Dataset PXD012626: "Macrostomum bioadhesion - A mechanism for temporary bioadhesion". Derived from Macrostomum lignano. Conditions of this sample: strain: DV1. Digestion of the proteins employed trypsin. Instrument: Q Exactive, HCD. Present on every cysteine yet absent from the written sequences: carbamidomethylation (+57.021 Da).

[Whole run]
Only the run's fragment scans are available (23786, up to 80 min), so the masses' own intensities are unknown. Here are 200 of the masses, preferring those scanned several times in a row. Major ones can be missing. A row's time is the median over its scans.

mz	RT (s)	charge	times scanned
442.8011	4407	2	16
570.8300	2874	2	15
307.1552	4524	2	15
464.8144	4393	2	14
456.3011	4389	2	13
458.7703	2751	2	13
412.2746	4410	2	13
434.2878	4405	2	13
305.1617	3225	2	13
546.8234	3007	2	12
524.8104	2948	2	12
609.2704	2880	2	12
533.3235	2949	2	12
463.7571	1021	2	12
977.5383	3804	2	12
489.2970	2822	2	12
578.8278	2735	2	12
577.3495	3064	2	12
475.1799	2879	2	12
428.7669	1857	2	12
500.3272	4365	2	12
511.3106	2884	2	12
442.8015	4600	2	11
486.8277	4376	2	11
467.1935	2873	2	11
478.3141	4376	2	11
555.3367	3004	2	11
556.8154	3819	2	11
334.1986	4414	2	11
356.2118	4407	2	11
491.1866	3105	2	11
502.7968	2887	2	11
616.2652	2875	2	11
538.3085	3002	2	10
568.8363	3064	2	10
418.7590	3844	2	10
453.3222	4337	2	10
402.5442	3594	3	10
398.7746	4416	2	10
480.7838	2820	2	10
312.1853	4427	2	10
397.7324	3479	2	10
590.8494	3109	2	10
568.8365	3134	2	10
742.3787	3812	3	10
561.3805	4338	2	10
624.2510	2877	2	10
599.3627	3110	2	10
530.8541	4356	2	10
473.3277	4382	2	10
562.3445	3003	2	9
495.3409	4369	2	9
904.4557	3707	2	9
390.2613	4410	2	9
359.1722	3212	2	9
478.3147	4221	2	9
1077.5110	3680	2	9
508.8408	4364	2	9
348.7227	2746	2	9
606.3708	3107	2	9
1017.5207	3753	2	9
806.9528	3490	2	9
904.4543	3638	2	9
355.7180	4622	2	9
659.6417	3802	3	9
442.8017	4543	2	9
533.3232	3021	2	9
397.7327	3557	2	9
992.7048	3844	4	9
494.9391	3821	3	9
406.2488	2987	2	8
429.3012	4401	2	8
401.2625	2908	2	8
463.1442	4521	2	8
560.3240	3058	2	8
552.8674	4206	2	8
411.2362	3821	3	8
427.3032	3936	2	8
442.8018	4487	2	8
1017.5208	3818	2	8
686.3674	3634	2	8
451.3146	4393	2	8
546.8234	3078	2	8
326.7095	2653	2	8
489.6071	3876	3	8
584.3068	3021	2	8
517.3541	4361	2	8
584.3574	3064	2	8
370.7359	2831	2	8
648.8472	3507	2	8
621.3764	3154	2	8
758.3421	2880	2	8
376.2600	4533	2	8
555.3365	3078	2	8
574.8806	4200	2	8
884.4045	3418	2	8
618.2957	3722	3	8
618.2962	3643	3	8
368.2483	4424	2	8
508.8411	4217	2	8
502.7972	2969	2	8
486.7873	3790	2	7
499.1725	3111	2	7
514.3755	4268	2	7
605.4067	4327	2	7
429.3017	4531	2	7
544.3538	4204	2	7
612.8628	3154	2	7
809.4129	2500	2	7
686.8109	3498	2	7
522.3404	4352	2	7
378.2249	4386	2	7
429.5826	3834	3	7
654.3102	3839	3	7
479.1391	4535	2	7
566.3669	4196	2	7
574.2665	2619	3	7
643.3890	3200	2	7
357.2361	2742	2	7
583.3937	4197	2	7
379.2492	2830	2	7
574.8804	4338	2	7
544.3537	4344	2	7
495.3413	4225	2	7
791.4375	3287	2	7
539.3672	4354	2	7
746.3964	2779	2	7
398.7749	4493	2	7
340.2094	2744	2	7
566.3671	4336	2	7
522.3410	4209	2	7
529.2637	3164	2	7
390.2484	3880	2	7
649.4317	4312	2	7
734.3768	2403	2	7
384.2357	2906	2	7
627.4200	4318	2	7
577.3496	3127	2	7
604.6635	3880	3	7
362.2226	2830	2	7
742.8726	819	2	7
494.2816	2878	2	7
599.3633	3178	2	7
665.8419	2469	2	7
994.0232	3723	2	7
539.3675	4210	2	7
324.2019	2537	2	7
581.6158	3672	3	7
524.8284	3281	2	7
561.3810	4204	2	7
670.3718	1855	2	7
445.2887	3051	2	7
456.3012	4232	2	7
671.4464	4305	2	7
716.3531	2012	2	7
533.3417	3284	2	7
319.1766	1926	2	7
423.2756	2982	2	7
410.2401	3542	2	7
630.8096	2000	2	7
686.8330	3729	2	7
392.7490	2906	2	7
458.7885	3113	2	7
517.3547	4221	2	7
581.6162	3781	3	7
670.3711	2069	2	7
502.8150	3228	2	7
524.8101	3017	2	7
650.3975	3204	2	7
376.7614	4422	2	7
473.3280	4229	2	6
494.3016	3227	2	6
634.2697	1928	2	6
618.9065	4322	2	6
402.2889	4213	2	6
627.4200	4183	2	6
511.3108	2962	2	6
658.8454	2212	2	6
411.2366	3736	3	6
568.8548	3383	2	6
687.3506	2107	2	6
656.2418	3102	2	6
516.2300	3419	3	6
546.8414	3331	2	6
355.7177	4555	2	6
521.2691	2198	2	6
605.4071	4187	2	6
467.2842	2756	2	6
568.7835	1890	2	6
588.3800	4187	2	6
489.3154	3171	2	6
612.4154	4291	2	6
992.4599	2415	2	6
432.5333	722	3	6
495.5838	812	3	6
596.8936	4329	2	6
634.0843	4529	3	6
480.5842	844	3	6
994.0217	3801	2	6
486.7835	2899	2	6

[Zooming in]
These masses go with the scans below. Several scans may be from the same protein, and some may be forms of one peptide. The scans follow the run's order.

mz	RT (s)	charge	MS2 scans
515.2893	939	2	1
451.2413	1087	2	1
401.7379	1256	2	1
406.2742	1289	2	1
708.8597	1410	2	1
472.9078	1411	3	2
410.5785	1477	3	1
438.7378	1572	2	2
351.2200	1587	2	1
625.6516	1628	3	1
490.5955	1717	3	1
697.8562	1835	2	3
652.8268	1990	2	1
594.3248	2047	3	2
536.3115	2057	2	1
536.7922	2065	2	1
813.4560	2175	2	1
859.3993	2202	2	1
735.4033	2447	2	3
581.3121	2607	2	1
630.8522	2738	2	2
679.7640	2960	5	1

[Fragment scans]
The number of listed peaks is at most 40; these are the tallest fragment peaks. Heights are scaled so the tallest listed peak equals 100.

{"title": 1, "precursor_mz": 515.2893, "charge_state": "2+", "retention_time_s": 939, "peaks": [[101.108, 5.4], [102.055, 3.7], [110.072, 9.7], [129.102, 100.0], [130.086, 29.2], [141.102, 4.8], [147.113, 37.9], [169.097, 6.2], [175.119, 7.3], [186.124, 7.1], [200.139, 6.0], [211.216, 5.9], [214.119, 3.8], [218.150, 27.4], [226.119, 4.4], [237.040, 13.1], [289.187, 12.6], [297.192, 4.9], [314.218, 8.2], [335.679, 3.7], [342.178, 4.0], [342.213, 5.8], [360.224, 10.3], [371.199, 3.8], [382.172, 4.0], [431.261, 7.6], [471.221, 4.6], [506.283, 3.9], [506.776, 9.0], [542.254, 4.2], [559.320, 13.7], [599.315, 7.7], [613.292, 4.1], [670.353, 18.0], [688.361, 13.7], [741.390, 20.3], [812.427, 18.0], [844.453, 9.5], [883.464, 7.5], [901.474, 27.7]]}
Peak identities:
  147.11 y1
  218.15 y2
  289.19 y3
  360.22 y4
  431.26 y5
  559.32 y7
  688.36 y8
  844.45 y10
  901.47 y11
  186.12 b2
  342.21 b4
  599.32 b7
  670.35 b8
  335.68 b8++
  741.39 b9
  371.20 b9++
  812.43 b10
  883.46 b11
  129.10 y1-H2O
  130.09 y1-NH3
  200.14 y2-H2O
  169.10 b2-NH3
  226.12 b3-NH3
  101.11 a1
  314.22 a4
  506.28 prec-H2O++
  506.78 prec-NH3++
  214.12 int GGV
  102.06 immonium E
Peptide call: KGGVEGAAAAAK
How sure: very high, 99%
From: Uncharacterized protein (BOX15_Mlig012959g1, A0A267G1D9)

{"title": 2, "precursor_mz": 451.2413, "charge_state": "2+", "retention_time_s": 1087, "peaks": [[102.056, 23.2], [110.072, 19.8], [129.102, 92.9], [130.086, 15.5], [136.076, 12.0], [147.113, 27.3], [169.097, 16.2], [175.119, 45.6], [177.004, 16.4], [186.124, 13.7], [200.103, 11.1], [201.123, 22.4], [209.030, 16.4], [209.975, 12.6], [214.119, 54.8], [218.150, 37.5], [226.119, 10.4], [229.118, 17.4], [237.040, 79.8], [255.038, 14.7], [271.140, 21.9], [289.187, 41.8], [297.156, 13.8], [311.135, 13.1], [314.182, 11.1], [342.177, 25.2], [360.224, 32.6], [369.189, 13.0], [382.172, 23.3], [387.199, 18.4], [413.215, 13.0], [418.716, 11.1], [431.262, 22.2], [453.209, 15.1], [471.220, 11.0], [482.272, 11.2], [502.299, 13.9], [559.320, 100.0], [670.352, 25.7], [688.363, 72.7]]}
Against scan 1, this peptide measures about 128.10 Da lighter. Recurring here: scan 1's y1, y2, y3, y4, y5, y7 and y8. Shifted by that mass: that scan's b4 to 214.12 (b3 here), b7 to 471.22 (b6 here).
Peak identities:
  147.11 y1
  218.15 y2
  289.19 y3
  360.22 y4
  431.26 y5
  502.30 y6
  559.32 y7
  688.36 y8
  214.12 b3
  471.22 b6
  129.10 y1-H2O
  130.09 y1-NH3
  201.12 y2-NH3
  670.35 y8-H2O
  382.17 b5-H2O
  453.21 b6-H2O
  186.12 a3
  200.10 int GAA
  229.12 int VE
  271.14 int GAAA
  102.06 immonium E
Peptide call: GGVEGAAAAAK
How sure: very high, 99%
From: Uncharacterized protein (BOX15_Mlig012959g1, A0A267G1D9)

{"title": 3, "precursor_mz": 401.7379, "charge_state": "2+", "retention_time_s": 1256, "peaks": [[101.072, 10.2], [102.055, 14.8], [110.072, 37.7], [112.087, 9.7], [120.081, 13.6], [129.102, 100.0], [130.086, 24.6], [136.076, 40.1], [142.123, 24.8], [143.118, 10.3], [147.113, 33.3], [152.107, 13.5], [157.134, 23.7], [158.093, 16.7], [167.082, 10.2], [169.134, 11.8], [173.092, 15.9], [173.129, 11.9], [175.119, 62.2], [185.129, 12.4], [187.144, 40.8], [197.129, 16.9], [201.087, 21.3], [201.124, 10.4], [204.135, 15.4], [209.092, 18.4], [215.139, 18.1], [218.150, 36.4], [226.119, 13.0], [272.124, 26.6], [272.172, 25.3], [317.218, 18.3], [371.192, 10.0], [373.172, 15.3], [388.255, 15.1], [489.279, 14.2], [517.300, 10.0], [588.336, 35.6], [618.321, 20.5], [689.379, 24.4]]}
Peak identities:
  147.11 y1
  218.15 y2
  317.22 y3
  388.26 y4
  517.30 y5
  588.34 y6
  689.38 y7
  215.14 b2
  129.10 y1-H2O
  130.09 y1-NH3
  201.12 y2-NH3
  197.13 b2-H2O
  187.14 a2
  272.12 int AEA
  371.19 int AEAV
  373.17 int TAEA
  102.06 immonium E
Peptide call: LTAEAVAK
How sure: very high, 99%
From: Acyl-coenzyme A oxidase (A0A1I8JCL7)

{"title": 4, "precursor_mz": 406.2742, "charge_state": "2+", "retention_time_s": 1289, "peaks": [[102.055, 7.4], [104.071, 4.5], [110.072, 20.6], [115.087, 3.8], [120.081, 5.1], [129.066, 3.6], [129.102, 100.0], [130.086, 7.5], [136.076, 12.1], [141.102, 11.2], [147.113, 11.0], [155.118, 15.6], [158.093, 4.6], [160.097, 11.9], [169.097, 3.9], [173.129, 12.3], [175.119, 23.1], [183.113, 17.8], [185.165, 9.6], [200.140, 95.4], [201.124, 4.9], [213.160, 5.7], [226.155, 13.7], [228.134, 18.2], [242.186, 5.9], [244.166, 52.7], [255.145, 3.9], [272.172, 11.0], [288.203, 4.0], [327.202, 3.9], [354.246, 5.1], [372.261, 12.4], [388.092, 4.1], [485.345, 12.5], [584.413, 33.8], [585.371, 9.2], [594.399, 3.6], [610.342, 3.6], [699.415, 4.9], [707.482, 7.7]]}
Peak identities:
  147.11 y1
  244.17 y2
  372.26 y3
  485.35 y4
  584.41 y5
  228.13 b2
  327.20 b3
  129.10 y1-H2O
  130.09 y1-NH3
  226.16 y2-H2O
  200.14 a2
  185.17 int IV-CO
  213.16 int IV
  242.19 int LK
Peptide call: NIVLKPK
How sure: very high, 99%
From: Uncharacterized protein (BOX15_Mlig012959g1, A0A267G1D9)

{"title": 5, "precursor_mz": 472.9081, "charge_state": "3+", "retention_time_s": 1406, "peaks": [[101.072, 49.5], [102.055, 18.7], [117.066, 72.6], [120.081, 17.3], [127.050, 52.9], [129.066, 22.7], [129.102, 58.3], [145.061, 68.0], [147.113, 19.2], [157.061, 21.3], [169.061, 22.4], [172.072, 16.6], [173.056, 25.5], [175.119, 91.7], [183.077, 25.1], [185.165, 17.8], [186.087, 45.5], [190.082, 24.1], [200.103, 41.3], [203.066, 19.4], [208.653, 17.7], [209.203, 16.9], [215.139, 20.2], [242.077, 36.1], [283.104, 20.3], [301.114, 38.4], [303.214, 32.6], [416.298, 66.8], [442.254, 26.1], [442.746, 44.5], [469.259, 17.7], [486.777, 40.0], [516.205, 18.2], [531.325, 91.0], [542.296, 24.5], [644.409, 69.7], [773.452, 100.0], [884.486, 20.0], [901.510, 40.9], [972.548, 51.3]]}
Peak identities:
  175.12 y1
  303.21 y2
  416.30 y3
  208.65 y3++
  531.33 y4
  644.41 y5
  773.45 y6
  901.51 y7
  972.55 y8
  486.78 y8++
  145.06 b2
  516.21 b6
  884.49 y7-NH3
  442.25 y7-H2O++
  442.75 y7-NH3++
  542.30 y9-NH3++
  127.05 b2-H2O
  242.08 b3-H2O
  117.07 a2
  173.06 int DG
  186.09 int GQ
  200.10 int QA
  203.07 int SD
  301.11 int DGQ
  101.07 immonium Q
  102.06 immonium E
Peptide call: GSDGQAQEIDIKR
How sure: very high, 99%
From: Uncharacterized protein (BOX15_Mlig012959g1, A0A267G1D9)

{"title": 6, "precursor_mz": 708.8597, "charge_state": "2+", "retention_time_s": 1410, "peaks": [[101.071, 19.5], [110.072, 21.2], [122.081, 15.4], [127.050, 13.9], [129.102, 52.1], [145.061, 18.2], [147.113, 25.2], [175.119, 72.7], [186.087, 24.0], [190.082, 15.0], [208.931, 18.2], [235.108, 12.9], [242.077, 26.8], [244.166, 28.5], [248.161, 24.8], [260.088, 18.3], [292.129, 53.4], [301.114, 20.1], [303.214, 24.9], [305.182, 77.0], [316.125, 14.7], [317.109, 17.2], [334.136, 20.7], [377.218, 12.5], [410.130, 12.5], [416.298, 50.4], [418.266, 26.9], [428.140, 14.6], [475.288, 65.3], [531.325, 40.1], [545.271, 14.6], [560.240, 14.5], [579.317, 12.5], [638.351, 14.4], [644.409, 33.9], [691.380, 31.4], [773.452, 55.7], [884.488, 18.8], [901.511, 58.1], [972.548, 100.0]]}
Same neutral mass as scan 5, in a different charge state and at about the same time. Shared peaks include scan 5's y1, y2, y3, y4, y5, y6, y7 and y8.
Peak identities:
  175.12 y1
  303.21 y2
  416.30 y3
  531.33 y4
  644.41 y5
  773.45 y6
  901.51 y7
  972.55 y8
  579.32 y10++
  145.06 b2
  260.09 b3
  317.11 b4
  884.49 y7-NH3
  127.05 b2-H2O
  242.08 b3-H2O
  428.14 b5-NH3
  186.09 int GQ
  301.11 int DGQ
  101.07 immonium Q
Peptide call: GSDGQAQEIDIKR
How sure: very high, 99%
From: Uncharacterized protein (BOX15_Mlig012959g1, A0A267G1D9)

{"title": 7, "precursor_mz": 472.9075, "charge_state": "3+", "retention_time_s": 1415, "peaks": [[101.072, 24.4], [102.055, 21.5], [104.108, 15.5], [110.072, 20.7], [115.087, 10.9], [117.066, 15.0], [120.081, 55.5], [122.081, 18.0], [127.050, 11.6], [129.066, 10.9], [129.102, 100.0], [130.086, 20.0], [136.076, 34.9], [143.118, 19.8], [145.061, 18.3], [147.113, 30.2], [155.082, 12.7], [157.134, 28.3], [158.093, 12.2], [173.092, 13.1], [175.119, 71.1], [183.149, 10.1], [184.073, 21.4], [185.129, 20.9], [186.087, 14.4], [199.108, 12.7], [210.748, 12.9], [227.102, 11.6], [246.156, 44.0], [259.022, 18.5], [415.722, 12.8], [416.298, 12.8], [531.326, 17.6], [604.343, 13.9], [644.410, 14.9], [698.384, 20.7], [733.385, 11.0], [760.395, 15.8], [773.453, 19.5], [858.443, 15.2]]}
Same precursor as scan 5 and at about the same time. Recurring here: that scan's b2, y1, y3, y4, y5 and y6.
Peak identities:
  175.12 y1
  416.30 y3
  531.33 y4
  644.41 y5
  773.45 y6
  145.06 b2
  158.09 y1-NH3
  127.05 b2-H2O
  117.07 a2
  101.07 immonium Q
  102.06 immonium E
Peptide call: GSDGQAQEIDIKR
How sure: very high, 99%
From: Uncharacterized protein (BOX15_Mlig012959g1, A0A267G1D9)

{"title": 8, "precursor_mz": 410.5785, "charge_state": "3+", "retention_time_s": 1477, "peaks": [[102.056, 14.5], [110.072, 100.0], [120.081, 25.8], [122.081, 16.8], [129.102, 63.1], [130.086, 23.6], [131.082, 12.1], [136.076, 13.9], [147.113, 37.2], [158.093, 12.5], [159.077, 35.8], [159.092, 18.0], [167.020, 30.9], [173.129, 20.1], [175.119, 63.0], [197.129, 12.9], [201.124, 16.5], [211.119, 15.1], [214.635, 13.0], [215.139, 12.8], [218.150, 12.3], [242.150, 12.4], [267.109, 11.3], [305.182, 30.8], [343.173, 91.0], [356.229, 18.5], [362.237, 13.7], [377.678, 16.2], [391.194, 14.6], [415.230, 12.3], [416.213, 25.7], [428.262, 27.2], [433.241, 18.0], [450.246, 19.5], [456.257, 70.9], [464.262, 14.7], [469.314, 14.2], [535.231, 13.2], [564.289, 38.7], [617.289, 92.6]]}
Peak identities:
  147.11 y1
  218.15 y2
  305.18 y3
  433.24 y4
  356.23 b3
  469.31 b4
  129.10 y1-H2O
  130.09 y1-NH3
  201.12 y2-NH3
  415.23 y4-H2O
  416.21 y4-NH3
Peptide call: KVQLTNIQSAK
How sure: very high, 99%
From: Uncharacterized protein (BOX15_Mlig012959g1, A0A267G1D9)
Looks chimeric with: ARDLIDAEHPESER/4 at m/z 410.20, with y1 175.12, b3 343.17, y3 391.19, b4 456.26, y5 617.29

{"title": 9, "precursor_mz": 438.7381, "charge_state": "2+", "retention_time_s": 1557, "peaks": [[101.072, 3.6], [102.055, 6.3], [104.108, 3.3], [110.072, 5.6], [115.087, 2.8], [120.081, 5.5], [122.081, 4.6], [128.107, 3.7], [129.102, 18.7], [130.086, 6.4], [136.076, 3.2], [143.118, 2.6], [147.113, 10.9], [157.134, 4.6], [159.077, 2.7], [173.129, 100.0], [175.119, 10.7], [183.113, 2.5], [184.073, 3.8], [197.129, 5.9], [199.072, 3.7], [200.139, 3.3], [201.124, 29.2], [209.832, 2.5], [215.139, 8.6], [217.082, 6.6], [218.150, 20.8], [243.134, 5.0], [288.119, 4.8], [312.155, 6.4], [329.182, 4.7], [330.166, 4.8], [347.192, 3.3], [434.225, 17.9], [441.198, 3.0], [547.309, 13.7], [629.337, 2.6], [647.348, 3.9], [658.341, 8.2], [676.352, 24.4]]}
Peak identities:
  147.11 y1
  218.15 y2
  347.19 y3
  434.23 y4
  547.31 y5
  676.35 y6
  201.12 b2
  330.17 b3
  129.10 y1-H2O
  130.09 y1-NH3
  200.14 y2-H2O
  329.18 y3-H2O
  658.34 y6-H2O
  183.11 b2-H2O
  312.16 b3-H2O
  173.13 a2
  199.07 int SE-H2O
  215.14 int LE-CO
  217.08 int SE
  243.13 int LE
  288.12 int SEA
  102.06 immonium E
Peptide call: SLEISEAK
How sure: very high, 99%
From: Uncharacterized protein (BOX15_Mlig008301g1, A0A267G2N0)

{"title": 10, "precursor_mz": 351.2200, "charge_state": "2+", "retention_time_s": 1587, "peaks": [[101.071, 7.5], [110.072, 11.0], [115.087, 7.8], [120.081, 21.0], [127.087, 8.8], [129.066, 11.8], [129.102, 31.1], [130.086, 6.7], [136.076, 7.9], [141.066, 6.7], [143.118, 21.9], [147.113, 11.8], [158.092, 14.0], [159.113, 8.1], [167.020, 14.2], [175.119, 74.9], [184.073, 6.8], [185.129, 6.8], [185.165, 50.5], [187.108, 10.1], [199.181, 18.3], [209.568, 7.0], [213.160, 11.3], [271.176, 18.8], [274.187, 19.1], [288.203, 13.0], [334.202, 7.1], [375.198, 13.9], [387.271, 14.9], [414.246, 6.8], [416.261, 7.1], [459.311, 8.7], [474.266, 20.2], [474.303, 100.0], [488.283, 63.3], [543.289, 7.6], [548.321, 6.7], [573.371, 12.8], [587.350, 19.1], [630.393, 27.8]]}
Peak identities:
  175.12 y1
  288.20 y2
  387.27 y3
  474.30 y4
  573.37 y5
  630.39 y6
  129.07 b2
  158.09 y1-NH3
  271.18 y2-NH3
  101.07 a2
Peptide call: AGVSVLR
How sure: very high, 99%
From: Uncharacterized protein (BOX15_Mlig012959g1, A0A267G1D9)

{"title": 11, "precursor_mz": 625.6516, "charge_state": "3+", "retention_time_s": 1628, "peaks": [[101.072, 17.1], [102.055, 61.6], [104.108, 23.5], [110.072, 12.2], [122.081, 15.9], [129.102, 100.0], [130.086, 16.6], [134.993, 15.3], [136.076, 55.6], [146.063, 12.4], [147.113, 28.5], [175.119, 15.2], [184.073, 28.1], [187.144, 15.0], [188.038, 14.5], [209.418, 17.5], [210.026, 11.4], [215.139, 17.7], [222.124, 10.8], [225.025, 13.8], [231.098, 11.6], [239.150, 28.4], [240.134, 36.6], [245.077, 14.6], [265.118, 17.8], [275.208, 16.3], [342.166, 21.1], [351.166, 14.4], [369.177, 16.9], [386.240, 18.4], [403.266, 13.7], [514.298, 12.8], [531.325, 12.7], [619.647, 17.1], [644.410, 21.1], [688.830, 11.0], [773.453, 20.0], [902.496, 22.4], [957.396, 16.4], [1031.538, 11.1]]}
Peak identities:
  147.11 y1
  275.21 y2
  403.27 y3
  531.33 y4
  644.41 y5
  773.45 y6
  902.50 y7
  1031.54 y8
  688.83 y11++
  129.10 y1-H2O
  130.09 y1-NH3
  386.24 y3-NH3
  514.30 y4-NH3
  239.15 b2-H2O
  240.13 b2-NH3
  369.18 b3-NH3
  101.07 a1
  619.65 prec-H2O+++
  102.06 immonium E
Peptide call: QKEIDETEEELQQKK
How sure: very high, 99%
From: Uncharacterized protein (BOX15_Mlig008301g1, A0A267G2N0)

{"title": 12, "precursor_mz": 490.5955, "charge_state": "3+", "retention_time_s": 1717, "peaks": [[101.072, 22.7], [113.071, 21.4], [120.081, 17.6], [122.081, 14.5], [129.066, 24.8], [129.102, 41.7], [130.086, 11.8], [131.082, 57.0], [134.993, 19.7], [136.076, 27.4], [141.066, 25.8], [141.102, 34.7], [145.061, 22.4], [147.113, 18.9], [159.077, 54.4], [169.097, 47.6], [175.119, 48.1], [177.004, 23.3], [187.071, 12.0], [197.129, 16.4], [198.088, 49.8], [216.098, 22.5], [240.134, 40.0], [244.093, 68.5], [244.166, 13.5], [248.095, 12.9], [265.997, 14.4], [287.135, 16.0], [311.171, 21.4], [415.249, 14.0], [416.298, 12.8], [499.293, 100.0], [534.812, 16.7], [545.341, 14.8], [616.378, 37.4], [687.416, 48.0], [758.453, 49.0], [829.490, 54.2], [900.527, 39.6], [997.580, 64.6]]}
Peak identities:
  175.12 y1
  416.30 y3
  545.34 y4
  616.38 y5
  687.42 y6
  758.45 y7
  829.49 y8
  415.25 y8++
  900.53 y9
  997.58 y10
  499.29 y10++
  534.81 y11++
  159.08 b2
  216.10 b3
  287.14 b4
  141.07 b2-H2O
  198.09 b3-H2O
  131.08 a2
  101.07 int GA-CO
  129.07 int GA
  141.10 int AP-CO
  145.06 int SG
  169.10 int AP
  187.07 int AD
  240.13 int APA
  244.09 int GAD
  311.17 int APAA
Peptide call: ASGADAPAAAAAELKR
How sure: very high, 99%
From: Acyl-coenzyme A oxidase (A0A1I8JCL7)

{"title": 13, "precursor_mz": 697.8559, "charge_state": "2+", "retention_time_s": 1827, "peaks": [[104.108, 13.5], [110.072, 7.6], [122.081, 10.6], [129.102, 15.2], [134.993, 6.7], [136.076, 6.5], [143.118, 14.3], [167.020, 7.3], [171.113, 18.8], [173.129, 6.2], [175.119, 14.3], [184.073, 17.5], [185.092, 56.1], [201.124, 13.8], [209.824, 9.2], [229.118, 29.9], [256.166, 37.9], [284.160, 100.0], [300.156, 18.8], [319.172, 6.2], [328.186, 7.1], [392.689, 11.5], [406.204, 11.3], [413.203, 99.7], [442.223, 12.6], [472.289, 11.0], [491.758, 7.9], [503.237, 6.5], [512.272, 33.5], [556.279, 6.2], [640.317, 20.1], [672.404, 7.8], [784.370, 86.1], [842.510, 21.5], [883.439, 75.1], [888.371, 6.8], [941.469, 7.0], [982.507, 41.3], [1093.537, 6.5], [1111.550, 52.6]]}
Peak identities:
  175.12 y1
  319.17 y3
  406.20 y4
  640.32 y6
  784.37 y8
  392.69 y8++
  883.44 y9
  442.22 y9++
  982.51 y10
  491.76 y10++
  1111.55 y11
  556.28 y11++
  185.09 b2
  284.16 b3
  413.20 b4
  512.27 b5
  1093.54 y11-H2O
  256.17 a3
  143.12 int AV-CO
  171.11 int AV
  201.12 int VE-CO
  229.12 int VE
  300.16 int AVE
  328.19 int VEV
  110.07 immonium H
Peptide call: [Acetyl]-AAVEVVSGPHSGSR
How sure: very high, 99%
From: 26S proteasome regulatory subunit 8 (BOX15_Mlig029540g1, A0A267EKD9)

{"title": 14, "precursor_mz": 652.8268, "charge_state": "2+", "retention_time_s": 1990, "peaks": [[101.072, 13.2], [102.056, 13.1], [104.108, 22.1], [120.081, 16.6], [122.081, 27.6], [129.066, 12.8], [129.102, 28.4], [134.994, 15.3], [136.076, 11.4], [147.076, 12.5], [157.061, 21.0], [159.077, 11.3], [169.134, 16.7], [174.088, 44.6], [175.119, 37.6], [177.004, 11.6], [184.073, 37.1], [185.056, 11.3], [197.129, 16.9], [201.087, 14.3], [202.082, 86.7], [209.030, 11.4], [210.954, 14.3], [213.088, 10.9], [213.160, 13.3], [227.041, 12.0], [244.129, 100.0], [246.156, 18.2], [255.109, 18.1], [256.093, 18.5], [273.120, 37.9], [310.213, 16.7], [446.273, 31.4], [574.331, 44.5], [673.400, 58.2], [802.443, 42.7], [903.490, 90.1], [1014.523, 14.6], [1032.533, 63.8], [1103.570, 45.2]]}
Peak identities:
  175.12 y1
  246.16 y2
  446.27 y4
  574.33 y5
  673.40 y6
  802.44 y7
  903.49 y8
  1032.53 y9
  1103.57 y10
  202.08 b2
  273.12 b3
  1014.52 y9-H2O
  184.07 b2-H2O
  185.06 b2-NH3
  255.11 b3-H2O
  256.09 b3-NH3
  174.09 a2
  159.08 int SA
  201.09 int AE
  101.07 immonium Q
  102.06 immonium E
Peptide call: NSAETEVQSLAR
How sure: very high, 99%
From: Uncharacterized protein (BOX15_Mlig008301g1, A0A267G2N0)

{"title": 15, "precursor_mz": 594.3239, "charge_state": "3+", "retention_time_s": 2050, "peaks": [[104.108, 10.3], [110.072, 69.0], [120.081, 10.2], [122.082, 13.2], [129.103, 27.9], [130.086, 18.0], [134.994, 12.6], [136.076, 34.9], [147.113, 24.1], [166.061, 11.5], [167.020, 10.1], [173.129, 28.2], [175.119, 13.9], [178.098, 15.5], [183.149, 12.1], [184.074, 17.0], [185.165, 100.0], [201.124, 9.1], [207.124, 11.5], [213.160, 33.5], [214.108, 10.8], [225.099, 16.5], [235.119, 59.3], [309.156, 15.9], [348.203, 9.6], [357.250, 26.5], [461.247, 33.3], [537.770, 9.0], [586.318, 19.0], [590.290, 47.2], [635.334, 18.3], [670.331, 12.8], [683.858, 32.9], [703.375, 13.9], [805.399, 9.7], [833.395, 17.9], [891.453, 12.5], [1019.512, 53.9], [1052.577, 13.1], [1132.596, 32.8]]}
Peak identities:
  175.12 y1
  461.25 y4
  590.29 y5
  703.38 y6
  891.45 y8
  1019.51 y10
  1132.60 y11
  635.33 y12++
  683.86 y13++
  213.16 b2
  185.17 a2
  207.12 int PH-CO
  235.12 int PH
  348.20 int PHL
  110.07 immonium H
Peptide call: VLTTPHLGASTIEAQSR
How sure: very high, 99%
From: D-3-phosphoglycerate dehydrogenase (BOX15_Mlig017968g3, A0A267G0J3)
Looks chimeric with: HSQFIGYPIK/2 at m/z 595.32, with y1 147.11, b2 225.10, y3 357.25, b6 670.33, b7 833.40, y9 1052.58

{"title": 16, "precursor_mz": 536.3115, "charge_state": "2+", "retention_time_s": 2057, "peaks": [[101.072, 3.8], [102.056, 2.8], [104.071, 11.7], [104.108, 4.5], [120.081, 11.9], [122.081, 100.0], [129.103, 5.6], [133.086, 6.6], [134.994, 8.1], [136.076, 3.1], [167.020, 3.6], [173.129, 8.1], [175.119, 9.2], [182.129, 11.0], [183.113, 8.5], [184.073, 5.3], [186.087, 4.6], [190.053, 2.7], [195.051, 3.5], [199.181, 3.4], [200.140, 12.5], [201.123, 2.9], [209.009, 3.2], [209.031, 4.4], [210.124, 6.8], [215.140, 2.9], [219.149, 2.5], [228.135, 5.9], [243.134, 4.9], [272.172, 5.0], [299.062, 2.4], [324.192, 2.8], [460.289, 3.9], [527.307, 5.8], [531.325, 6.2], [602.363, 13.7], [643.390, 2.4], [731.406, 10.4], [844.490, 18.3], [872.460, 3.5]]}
Peak identities:
  175.12 y1
  460.29 y4
  531.33 y5
  602.36 y6
  731.41 y7
  844.49 y8
  228.14 b2
  210.12 b2-H2O
  324.19 b3-NH3
  101.07 a1
  200.14 a2
  527.31 prec-H2O++
  102.06 immonium E
Peptide call: QVLEAATALR
How sure: very high, 99%
From: D-3-phosphoglycerate dehydrogenase (BOX15_Mlig017968g3, A0A267G0J3)

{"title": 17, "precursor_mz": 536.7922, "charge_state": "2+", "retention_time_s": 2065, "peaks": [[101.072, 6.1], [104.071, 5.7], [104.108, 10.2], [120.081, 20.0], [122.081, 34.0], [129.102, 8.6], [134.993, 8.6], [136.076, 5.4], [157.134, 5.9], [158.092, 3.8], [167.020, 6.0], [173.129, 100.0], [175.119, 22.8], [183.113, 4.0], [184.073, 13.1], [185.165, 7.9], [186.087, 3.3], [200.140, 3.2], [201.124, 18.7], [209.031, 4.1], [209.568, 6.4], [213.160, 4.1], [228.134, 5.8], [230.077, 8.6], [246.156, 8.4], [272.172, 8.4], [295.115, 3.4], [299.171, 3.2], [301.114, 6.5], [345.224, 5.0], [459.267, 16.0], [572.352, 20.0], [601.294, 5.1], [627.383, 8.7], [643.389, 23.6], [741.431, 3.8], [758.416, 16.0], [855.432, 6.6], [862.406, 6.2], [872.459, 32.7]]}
Peak identities:
  175.12 y1
  246.16 y2
  345.22 y3
  459.27 y4
  572.35 y5
  643.39 y6
  758.42 y7
  872.46 y8
  201.12 b2
  158.09 y1-NH3
  855.43 y8-NH3
  183.11 b2-H2O
  173.13 a2
  200.14 int LN-CO
  228.13 int LN
  230.08 int ND
  299.17 int ALN
  301.11 int NDA
Peptide call: SLNDALNVAR
How sure: very high, 99%
From: Uncharacterized protein (BOX15_Mlig012959g1, A0A267G1D9)

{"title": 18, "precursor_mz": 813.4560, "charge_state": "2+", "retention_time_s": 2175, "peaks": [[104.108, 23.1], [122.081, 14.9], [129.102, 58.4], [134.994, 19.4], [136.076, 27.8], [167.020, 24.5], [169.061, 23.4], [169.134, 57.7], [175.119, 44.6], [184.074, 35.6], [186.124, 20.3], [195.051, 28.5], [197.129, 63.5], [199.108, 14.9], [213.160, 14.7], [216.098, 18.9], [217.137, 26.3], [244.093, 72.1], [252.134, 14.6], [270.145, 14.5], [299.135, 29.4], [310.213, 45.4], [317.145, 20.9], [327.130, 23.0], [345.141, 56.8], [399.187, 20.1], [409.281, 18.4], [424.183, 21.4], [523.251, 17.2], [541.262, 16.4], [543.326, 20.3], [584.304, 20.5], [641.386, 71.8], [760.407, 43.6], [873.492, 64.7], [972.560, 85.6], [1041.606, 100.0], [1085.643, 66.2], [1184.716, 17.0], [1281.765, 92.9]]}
Peak identities:
  175.12 y1
  760.41 y6
  873.49 y7
  972.56 y8
  1085.64 y9
  543.33 y9++
  1184.72 y10
  1281.77 y11
  641.39 y11++
  244.09 b3
  345.14 b4
  541.26 b6
  169.06 b2-H2O
  327.13 b4-H2O
  424.18 b5-H2O
  523.25 b6-H2O
  216.10 a3
  317.15 a4
  169.13 int PV-CO
  197.13 int PV
  199.11 int TP
  213.16 int VI
  310.21 int PVI
  409.28 int PVIV
Peptide call: [Acetyl]-SGGTPVIVLNQNTKR
How sure: very high, 99%
From: Uncharacterized protein (BOX15_Mlig012959g1, A0A267G1D9)

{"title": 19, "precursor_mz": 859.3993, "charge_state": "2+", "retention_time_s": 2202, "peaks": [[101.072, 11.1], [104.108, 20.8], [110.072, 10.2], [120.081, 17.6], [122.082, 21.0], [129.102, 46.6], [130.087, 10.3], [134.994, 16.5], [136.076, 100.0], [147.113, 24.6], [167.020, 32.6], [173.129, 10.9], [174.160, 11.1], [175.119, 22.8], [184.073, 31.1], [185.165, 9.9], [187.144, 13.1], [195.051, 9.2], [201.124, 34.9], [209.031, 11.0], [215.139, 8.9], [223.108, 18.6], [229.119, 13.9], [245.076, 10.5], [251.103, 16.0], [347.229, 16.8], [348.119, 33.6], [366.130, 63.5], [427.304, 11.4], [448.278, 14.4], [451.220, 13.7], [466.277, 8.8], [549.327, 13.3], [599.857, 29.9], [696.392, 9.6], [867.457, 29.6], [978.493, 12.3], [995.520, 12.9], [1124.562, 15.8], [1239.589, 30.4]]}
Peak identities:
  147.11 y1
  347.23 y3
  448.28 y4
  549.33 y5
  696.39 y6
  867.46 y8
  995.52 y9
  1124.56 y10
  1239.59 y11
  251.10 b2
  366.13 b3
  129.10 y1-H2O
  130.09 y1-NH3
  978.49 y9-NH3
  348.12 b3-H2O
  223.11 a2
  173.13 int SI-CO
  201.12 int SI
  229.12 int DI
  245.08 int DE
  101.07 immonium Q
  120.08 immonium F
  136.08 immonium Y
Peptide call: YSDIDEQGNFTTSIK
How sure: very high, 99%
From: Acyl-coenzyme A oxidase (A0A1I8JCL7)

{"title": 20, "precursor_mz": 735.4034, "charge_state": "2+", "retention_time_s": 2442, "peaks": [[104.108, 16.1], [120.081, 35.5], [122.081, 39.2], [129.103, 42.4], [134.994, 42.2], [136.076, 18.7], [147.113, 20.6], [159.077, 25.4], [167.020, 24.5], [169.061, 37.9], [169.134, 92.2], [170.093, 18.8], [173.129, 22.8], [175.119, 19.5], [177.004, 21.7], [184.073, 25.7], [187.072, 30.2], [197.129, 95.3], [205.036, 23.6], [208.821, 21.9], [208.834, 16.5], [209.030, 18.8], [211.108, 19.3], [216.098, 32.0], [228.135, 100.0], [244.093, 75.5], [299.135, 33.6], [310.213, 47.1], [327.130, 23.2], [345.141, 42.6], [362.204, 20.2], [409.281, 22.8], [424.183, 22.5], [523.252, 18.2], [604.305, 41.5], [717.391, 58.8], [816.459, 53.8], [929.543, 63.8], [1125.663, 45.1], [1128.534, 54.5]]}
Compared with scan 18, this peptide measures about 156.11 Da lighter. Recurring here: scan 18's b3 and b4. Shifted by that mass: that scan's y6 to 604.31 (y5 here), y7 to 717.39 (y6 here), y8 to 816.46 (y7 here), y9 to 929.54 (y8 here), y11 to 1125.66 (y10 here).
Peak identities:
  147.11 y1
  362.20 y3
  604.31 y5
  717.39 y6
  816.46 y7
  929.54 y8
  1125.66 y10
  187.07 b2
  244.09 b3
  345.14 b4
  129.10 y1-H2O
  169.06 b2-H2O
  327.13 b4-H2O
  424.18 b5-H2O
  523.25 b6-H2O
  159.08 a2
  216.10 a3
  169.13 int PV-CO
  197.13 int PV
  228.14 int LN
  310.21 int PVI
  409.28 int PVIV
Peptide call: [Acetyl]-SGGTPVIVLNQNTK
How sure: very high, 99%
From: Uncharacterized protein (BOX15_Mlig012959g1, A0A267G1D9)

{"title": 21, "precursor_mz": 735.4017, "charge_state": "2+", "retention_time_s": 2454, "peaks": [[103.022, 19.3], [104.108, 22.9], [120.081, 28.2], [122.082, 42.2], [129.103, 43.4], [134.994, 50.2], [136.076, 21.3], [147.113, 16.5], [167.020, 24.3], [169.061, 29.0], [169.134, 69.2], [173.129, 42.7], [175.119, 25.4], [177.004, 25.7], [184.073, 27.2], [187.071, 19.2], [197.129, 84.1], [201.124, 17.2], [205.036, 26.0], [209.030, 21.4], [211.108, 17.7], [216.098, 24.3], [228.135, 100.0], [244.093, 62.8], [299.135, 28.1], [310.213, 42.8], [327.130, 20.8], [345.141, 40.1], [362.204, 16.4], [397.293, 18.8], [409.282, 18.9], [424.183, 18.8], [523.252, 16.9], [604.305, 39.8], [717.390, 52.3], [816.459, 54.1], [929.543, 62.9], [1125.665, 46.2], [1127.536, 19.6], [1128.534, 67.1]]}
Same precursor as scan 20 and at about the same time. Recurring here: that scan's b4, y1, y3, y5, y6, y7, y8 and y10.
Peak identities:
  147.11 y1
  362.20 y3
  604.31 y5
  717.39 y6
  816.46 y7
  929.54 y8
  1125.67 y10
  187.07 b2
  244.09 b3
  345.14 b4
  129.10 y1-H2O
  169.06 b2-H2O
  327.13 b4-H2O
  424.18 b5-H2O
  523.25 b6-H2O
  216.10 a3
  310.21 int PVI
  409.28 int PVIV
Peptide call: [Acetyl]-SGGTPVIVLNQNTK
How sure: very high, 99%
From: Uncharacterized protein (BOX15_Mlig012959g1, A0A267G1D9)

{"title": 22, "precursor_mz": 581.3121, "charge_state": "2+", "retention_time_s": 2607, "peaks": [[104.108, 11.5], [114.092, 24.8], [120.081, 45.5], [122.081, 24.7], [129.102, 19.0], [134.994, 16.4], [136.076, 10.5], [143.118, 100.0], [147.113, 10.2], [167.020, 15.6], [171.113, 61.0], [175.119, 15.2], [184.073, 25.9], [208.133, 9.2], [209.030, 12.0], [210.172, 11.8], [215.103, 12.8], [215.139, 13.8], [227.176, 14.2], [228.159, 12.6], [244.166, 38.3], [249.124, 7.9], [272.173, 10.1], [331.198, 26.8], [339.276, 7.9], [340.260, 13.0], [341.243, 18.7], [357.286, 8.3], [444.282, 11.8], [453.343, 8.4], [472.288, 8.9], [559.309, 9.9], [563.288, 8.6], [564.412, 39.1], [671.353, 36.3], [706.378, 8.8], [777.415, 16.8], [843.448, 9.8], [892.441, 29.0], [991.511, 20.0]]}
Peak identities:
  147.11 y1
  244.17 y2
  331.20 y3
  444.28 y4
  559.31 y5
  706.38 y6
  777.42 y7
  892.44 y8
  991.51 y9
  171.11 b2
  129.10 y1-H2O
  143.12 a2
  215.10 int VD
  120.08 immonium F
Peptide call: AVVDAFDLSPK
How sure: very high, 99%
From: Acyl-coenzyme A oxidase (A0A1I8JCL7)

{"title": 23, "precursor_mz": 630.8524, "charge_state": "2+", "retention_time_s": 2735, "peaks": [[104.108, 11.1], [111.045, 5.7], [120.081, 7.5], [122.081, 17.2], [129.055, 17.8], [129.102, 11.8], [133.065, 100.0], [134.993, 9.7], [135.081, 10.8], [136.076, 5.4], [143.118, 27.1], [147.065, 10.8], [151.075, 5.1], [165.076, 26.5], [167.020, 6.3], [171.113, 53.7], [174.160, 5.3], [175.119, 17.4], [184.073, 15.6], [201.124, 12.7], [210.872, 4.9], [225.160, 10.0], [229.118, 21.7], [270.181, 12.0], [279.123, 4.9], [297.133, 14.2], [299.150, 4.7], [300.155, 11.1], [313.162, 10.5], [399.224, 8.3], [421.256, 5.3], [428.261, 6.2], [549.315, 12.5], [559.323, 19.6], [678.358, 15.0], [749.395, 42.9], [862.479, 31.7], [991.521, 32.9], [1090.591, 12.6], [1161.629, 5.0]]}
Peak identities:
  175.12 y1
  421.26 y3
  549.32 y4
  678.36 y5
  749.40 y6
  862.48 y7
  991.52 y8
  1090.59 y9
  1161.63 y10
  171.11 b2
  270.18 b3
  399.22 b4
  143.12 a2
  201.12 int VE-CO
  229.12 int VE
  300.16 int AVE
  120.08 immonium F
Peptide call: VAVEIAEQFVR
How sure: very high, 99%
From: D-3-phosphoglycerate dehydrogenase (BOX15_Mlig017968g3, A0A267G0J3)

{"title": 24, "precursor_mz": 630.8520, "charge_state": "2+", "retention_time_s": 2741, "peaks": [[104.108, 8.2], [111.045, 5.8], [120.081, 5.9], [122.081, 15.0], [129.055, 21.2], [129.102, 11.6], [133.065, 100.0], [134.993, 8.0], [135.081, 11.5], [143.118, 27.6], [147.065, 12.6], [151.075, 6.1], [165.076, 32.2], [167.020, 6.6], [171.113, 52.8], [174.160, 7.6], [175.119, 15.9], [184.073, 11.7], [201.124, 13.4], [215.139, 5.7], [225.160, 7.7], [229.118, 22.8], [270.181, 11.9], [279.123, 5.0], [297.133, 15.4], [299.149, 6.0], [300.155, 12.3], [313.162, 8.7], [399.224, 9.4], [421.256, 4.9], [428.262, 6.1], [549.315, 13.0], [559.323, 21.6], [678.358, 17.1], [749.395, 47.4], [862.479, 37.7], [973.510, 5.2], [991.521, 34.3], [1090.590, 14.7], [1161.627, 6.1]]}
The same precursor as scan 23 and at about the same time. Recurring here: that scan's y3, y4, y5, y6, y7, y8, y9 and y10.
Peak identities:
  175.12 y1
  421.26 y3
  549.32 y4
  678.36 y5
  749.40 y6
  862.48 y7
  991.52 y8
  1090.59 y9
  1161.63 y10
  171.11 b2
  270.18 b3
  399.22 b4
  973.51 y8-H2O
  143.12 a2
  201.12 int VE-CO
  229.12 int VE
  300.16 int AVE
  120.08 immonium F
Peptide call: VAVEIAEQFVR
How sure: very high, 99%
From: D-3-phosphoglycerate dehydrogenase (BOX15_Mlig017968g3, A0A267G0J3)

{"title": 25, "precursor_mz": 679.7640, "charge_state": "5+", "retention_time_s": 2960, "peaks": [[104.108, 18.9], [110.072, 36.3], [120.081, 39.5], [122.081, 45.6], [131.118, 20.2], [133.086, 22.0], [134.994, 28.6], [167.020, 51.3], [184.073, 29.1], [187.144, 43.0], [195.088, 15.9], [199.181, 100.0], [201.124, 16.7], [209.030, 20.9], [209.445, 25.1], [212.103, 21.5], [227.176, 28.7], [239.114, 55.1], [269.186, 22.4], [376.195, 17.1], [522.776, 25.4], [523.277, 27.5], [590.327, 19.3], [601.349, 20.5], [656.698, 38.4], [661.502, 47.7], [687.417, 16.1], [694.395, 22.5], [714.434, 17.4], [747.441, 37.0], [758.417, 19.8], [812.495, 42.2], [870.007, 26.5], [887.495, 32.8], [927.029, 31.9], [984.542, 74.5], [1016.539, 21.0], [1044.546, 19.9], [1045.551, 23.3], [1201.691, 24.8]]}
Peak identities: none
Peptide call: none found

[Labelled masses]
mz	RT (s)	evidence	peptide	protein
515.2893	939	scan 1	KGGVEGAAAAAK	Uncharacterized protein (A0A267G1D9)
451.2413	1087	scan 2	GGVEGAAAAAK	Uncharacterized protein (A0A267G1D9)
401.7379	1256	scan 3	LTAEAVAK	Acyl-coenzyme A oxidase (A0A1I8JCL7)
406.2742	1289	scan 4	NIVLKPK	Uncharacterized protein (A0A267G1D9)
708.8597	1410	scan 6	GSDGQAQEIDIKR	Uncharacterized protein (A0A267G1D9)
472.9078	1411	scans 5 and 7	GSDGQAQEIDIKR	Uncharacterized protein (A0A267G1D9)
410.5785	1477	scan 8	KVQLTNIQSAK	Uncharacterized protein (A0A267G1D9)
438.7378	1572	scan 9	SLEISEAK	Uncharacterized protein (A0A267G2N0)
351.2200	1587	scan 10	AGVSVLR	Uncharacterized protein (A0A267G1D9)
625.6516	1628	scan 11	QKEIDETEEELQQKK	Uncharacterized protein (A0A267G2N0)
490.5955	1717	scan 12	ASGADAPAAAAAELKR	Acyl-coenzyme A oxidase (A0A1I8JCL7)
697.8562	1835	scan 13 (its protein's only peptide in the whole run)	[Acetyl]-AAVEVVSGPHSGSR	26S proteasome regulatory subunit 8 (A0A267EKD9) (rests on one peptide)
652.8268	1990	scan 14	NSAETEVQSLAR	Uncharacterized protein (A0A267G2N0)
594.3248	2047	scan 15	VLTTPHLGASTIEAQSR	D-3-phosphoglycerate dehydrogenase (A0A267G0J3)
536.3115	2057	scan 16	QVLEAATALR	D-3-phosphoglycerate dehydrogenase (A0A267G0J3)
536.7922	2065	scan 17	SLNDALNVAR	Uncharacterized protein (A0A267G1D9)
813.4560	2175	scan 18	[Acetyl]-SGGTPVIVLNQNTKR	Uncharacterized protein (A0A267G1D9)
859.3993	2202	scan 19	YSDIDEQGNFTTSIK	Acyl-coenzyme A oxidase (A0A1I8JCL7)
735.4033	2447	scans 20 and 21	[Acetyl]-SGGTPVIVLNQNTK	Uncharacterized protein (A0A267G1D9)
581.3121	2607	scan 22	AVVDAFDLSPK	Acyl-coenzyme A oxidase (A0A1I8JCL7)
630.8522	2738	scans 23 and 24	VAVEIAEQFVR	D-3-phosphoglycerate dehydrogenase (A0A267G0J3)
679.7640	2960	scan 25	unknown	-

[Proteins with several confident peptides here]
- Scans 1, 2, 4, 5, 6, 7, 8, 10, 17, 18, 20 and 21: 9 peptides of Uncharacterized protein (BOX15_Mlig012959g1, A0A267G1D9). These scans cover residues 2-16, 21-31, 189-201, 311-317, 394-410 and 534-545 of its 560 residues.
- Scans 3, 12, 19 and 22: 4 peptides of Acyl-coenzyme A oxidase (A0A1I8JCL7). These scans cover residues 25-40, 276-290, 528-535 and 598-608 of its 632 residues.
- Scans 9, 11 and 14: 3 peptides of Uncharacterized protein (BOX15_Mlig008301g1, A0A267G2N0). These scans cover residues 49-60, 176-183 and 220-234 of its 254 residues.
- Scans 15, 16, 23 and 24: 3 peptides of D-3-phosphoglycerate dehydrogenase (BOX15_Mlig017968g3, A0A267G0J3). These scans cover residues 155-164 and 371-398 of its 607 residues.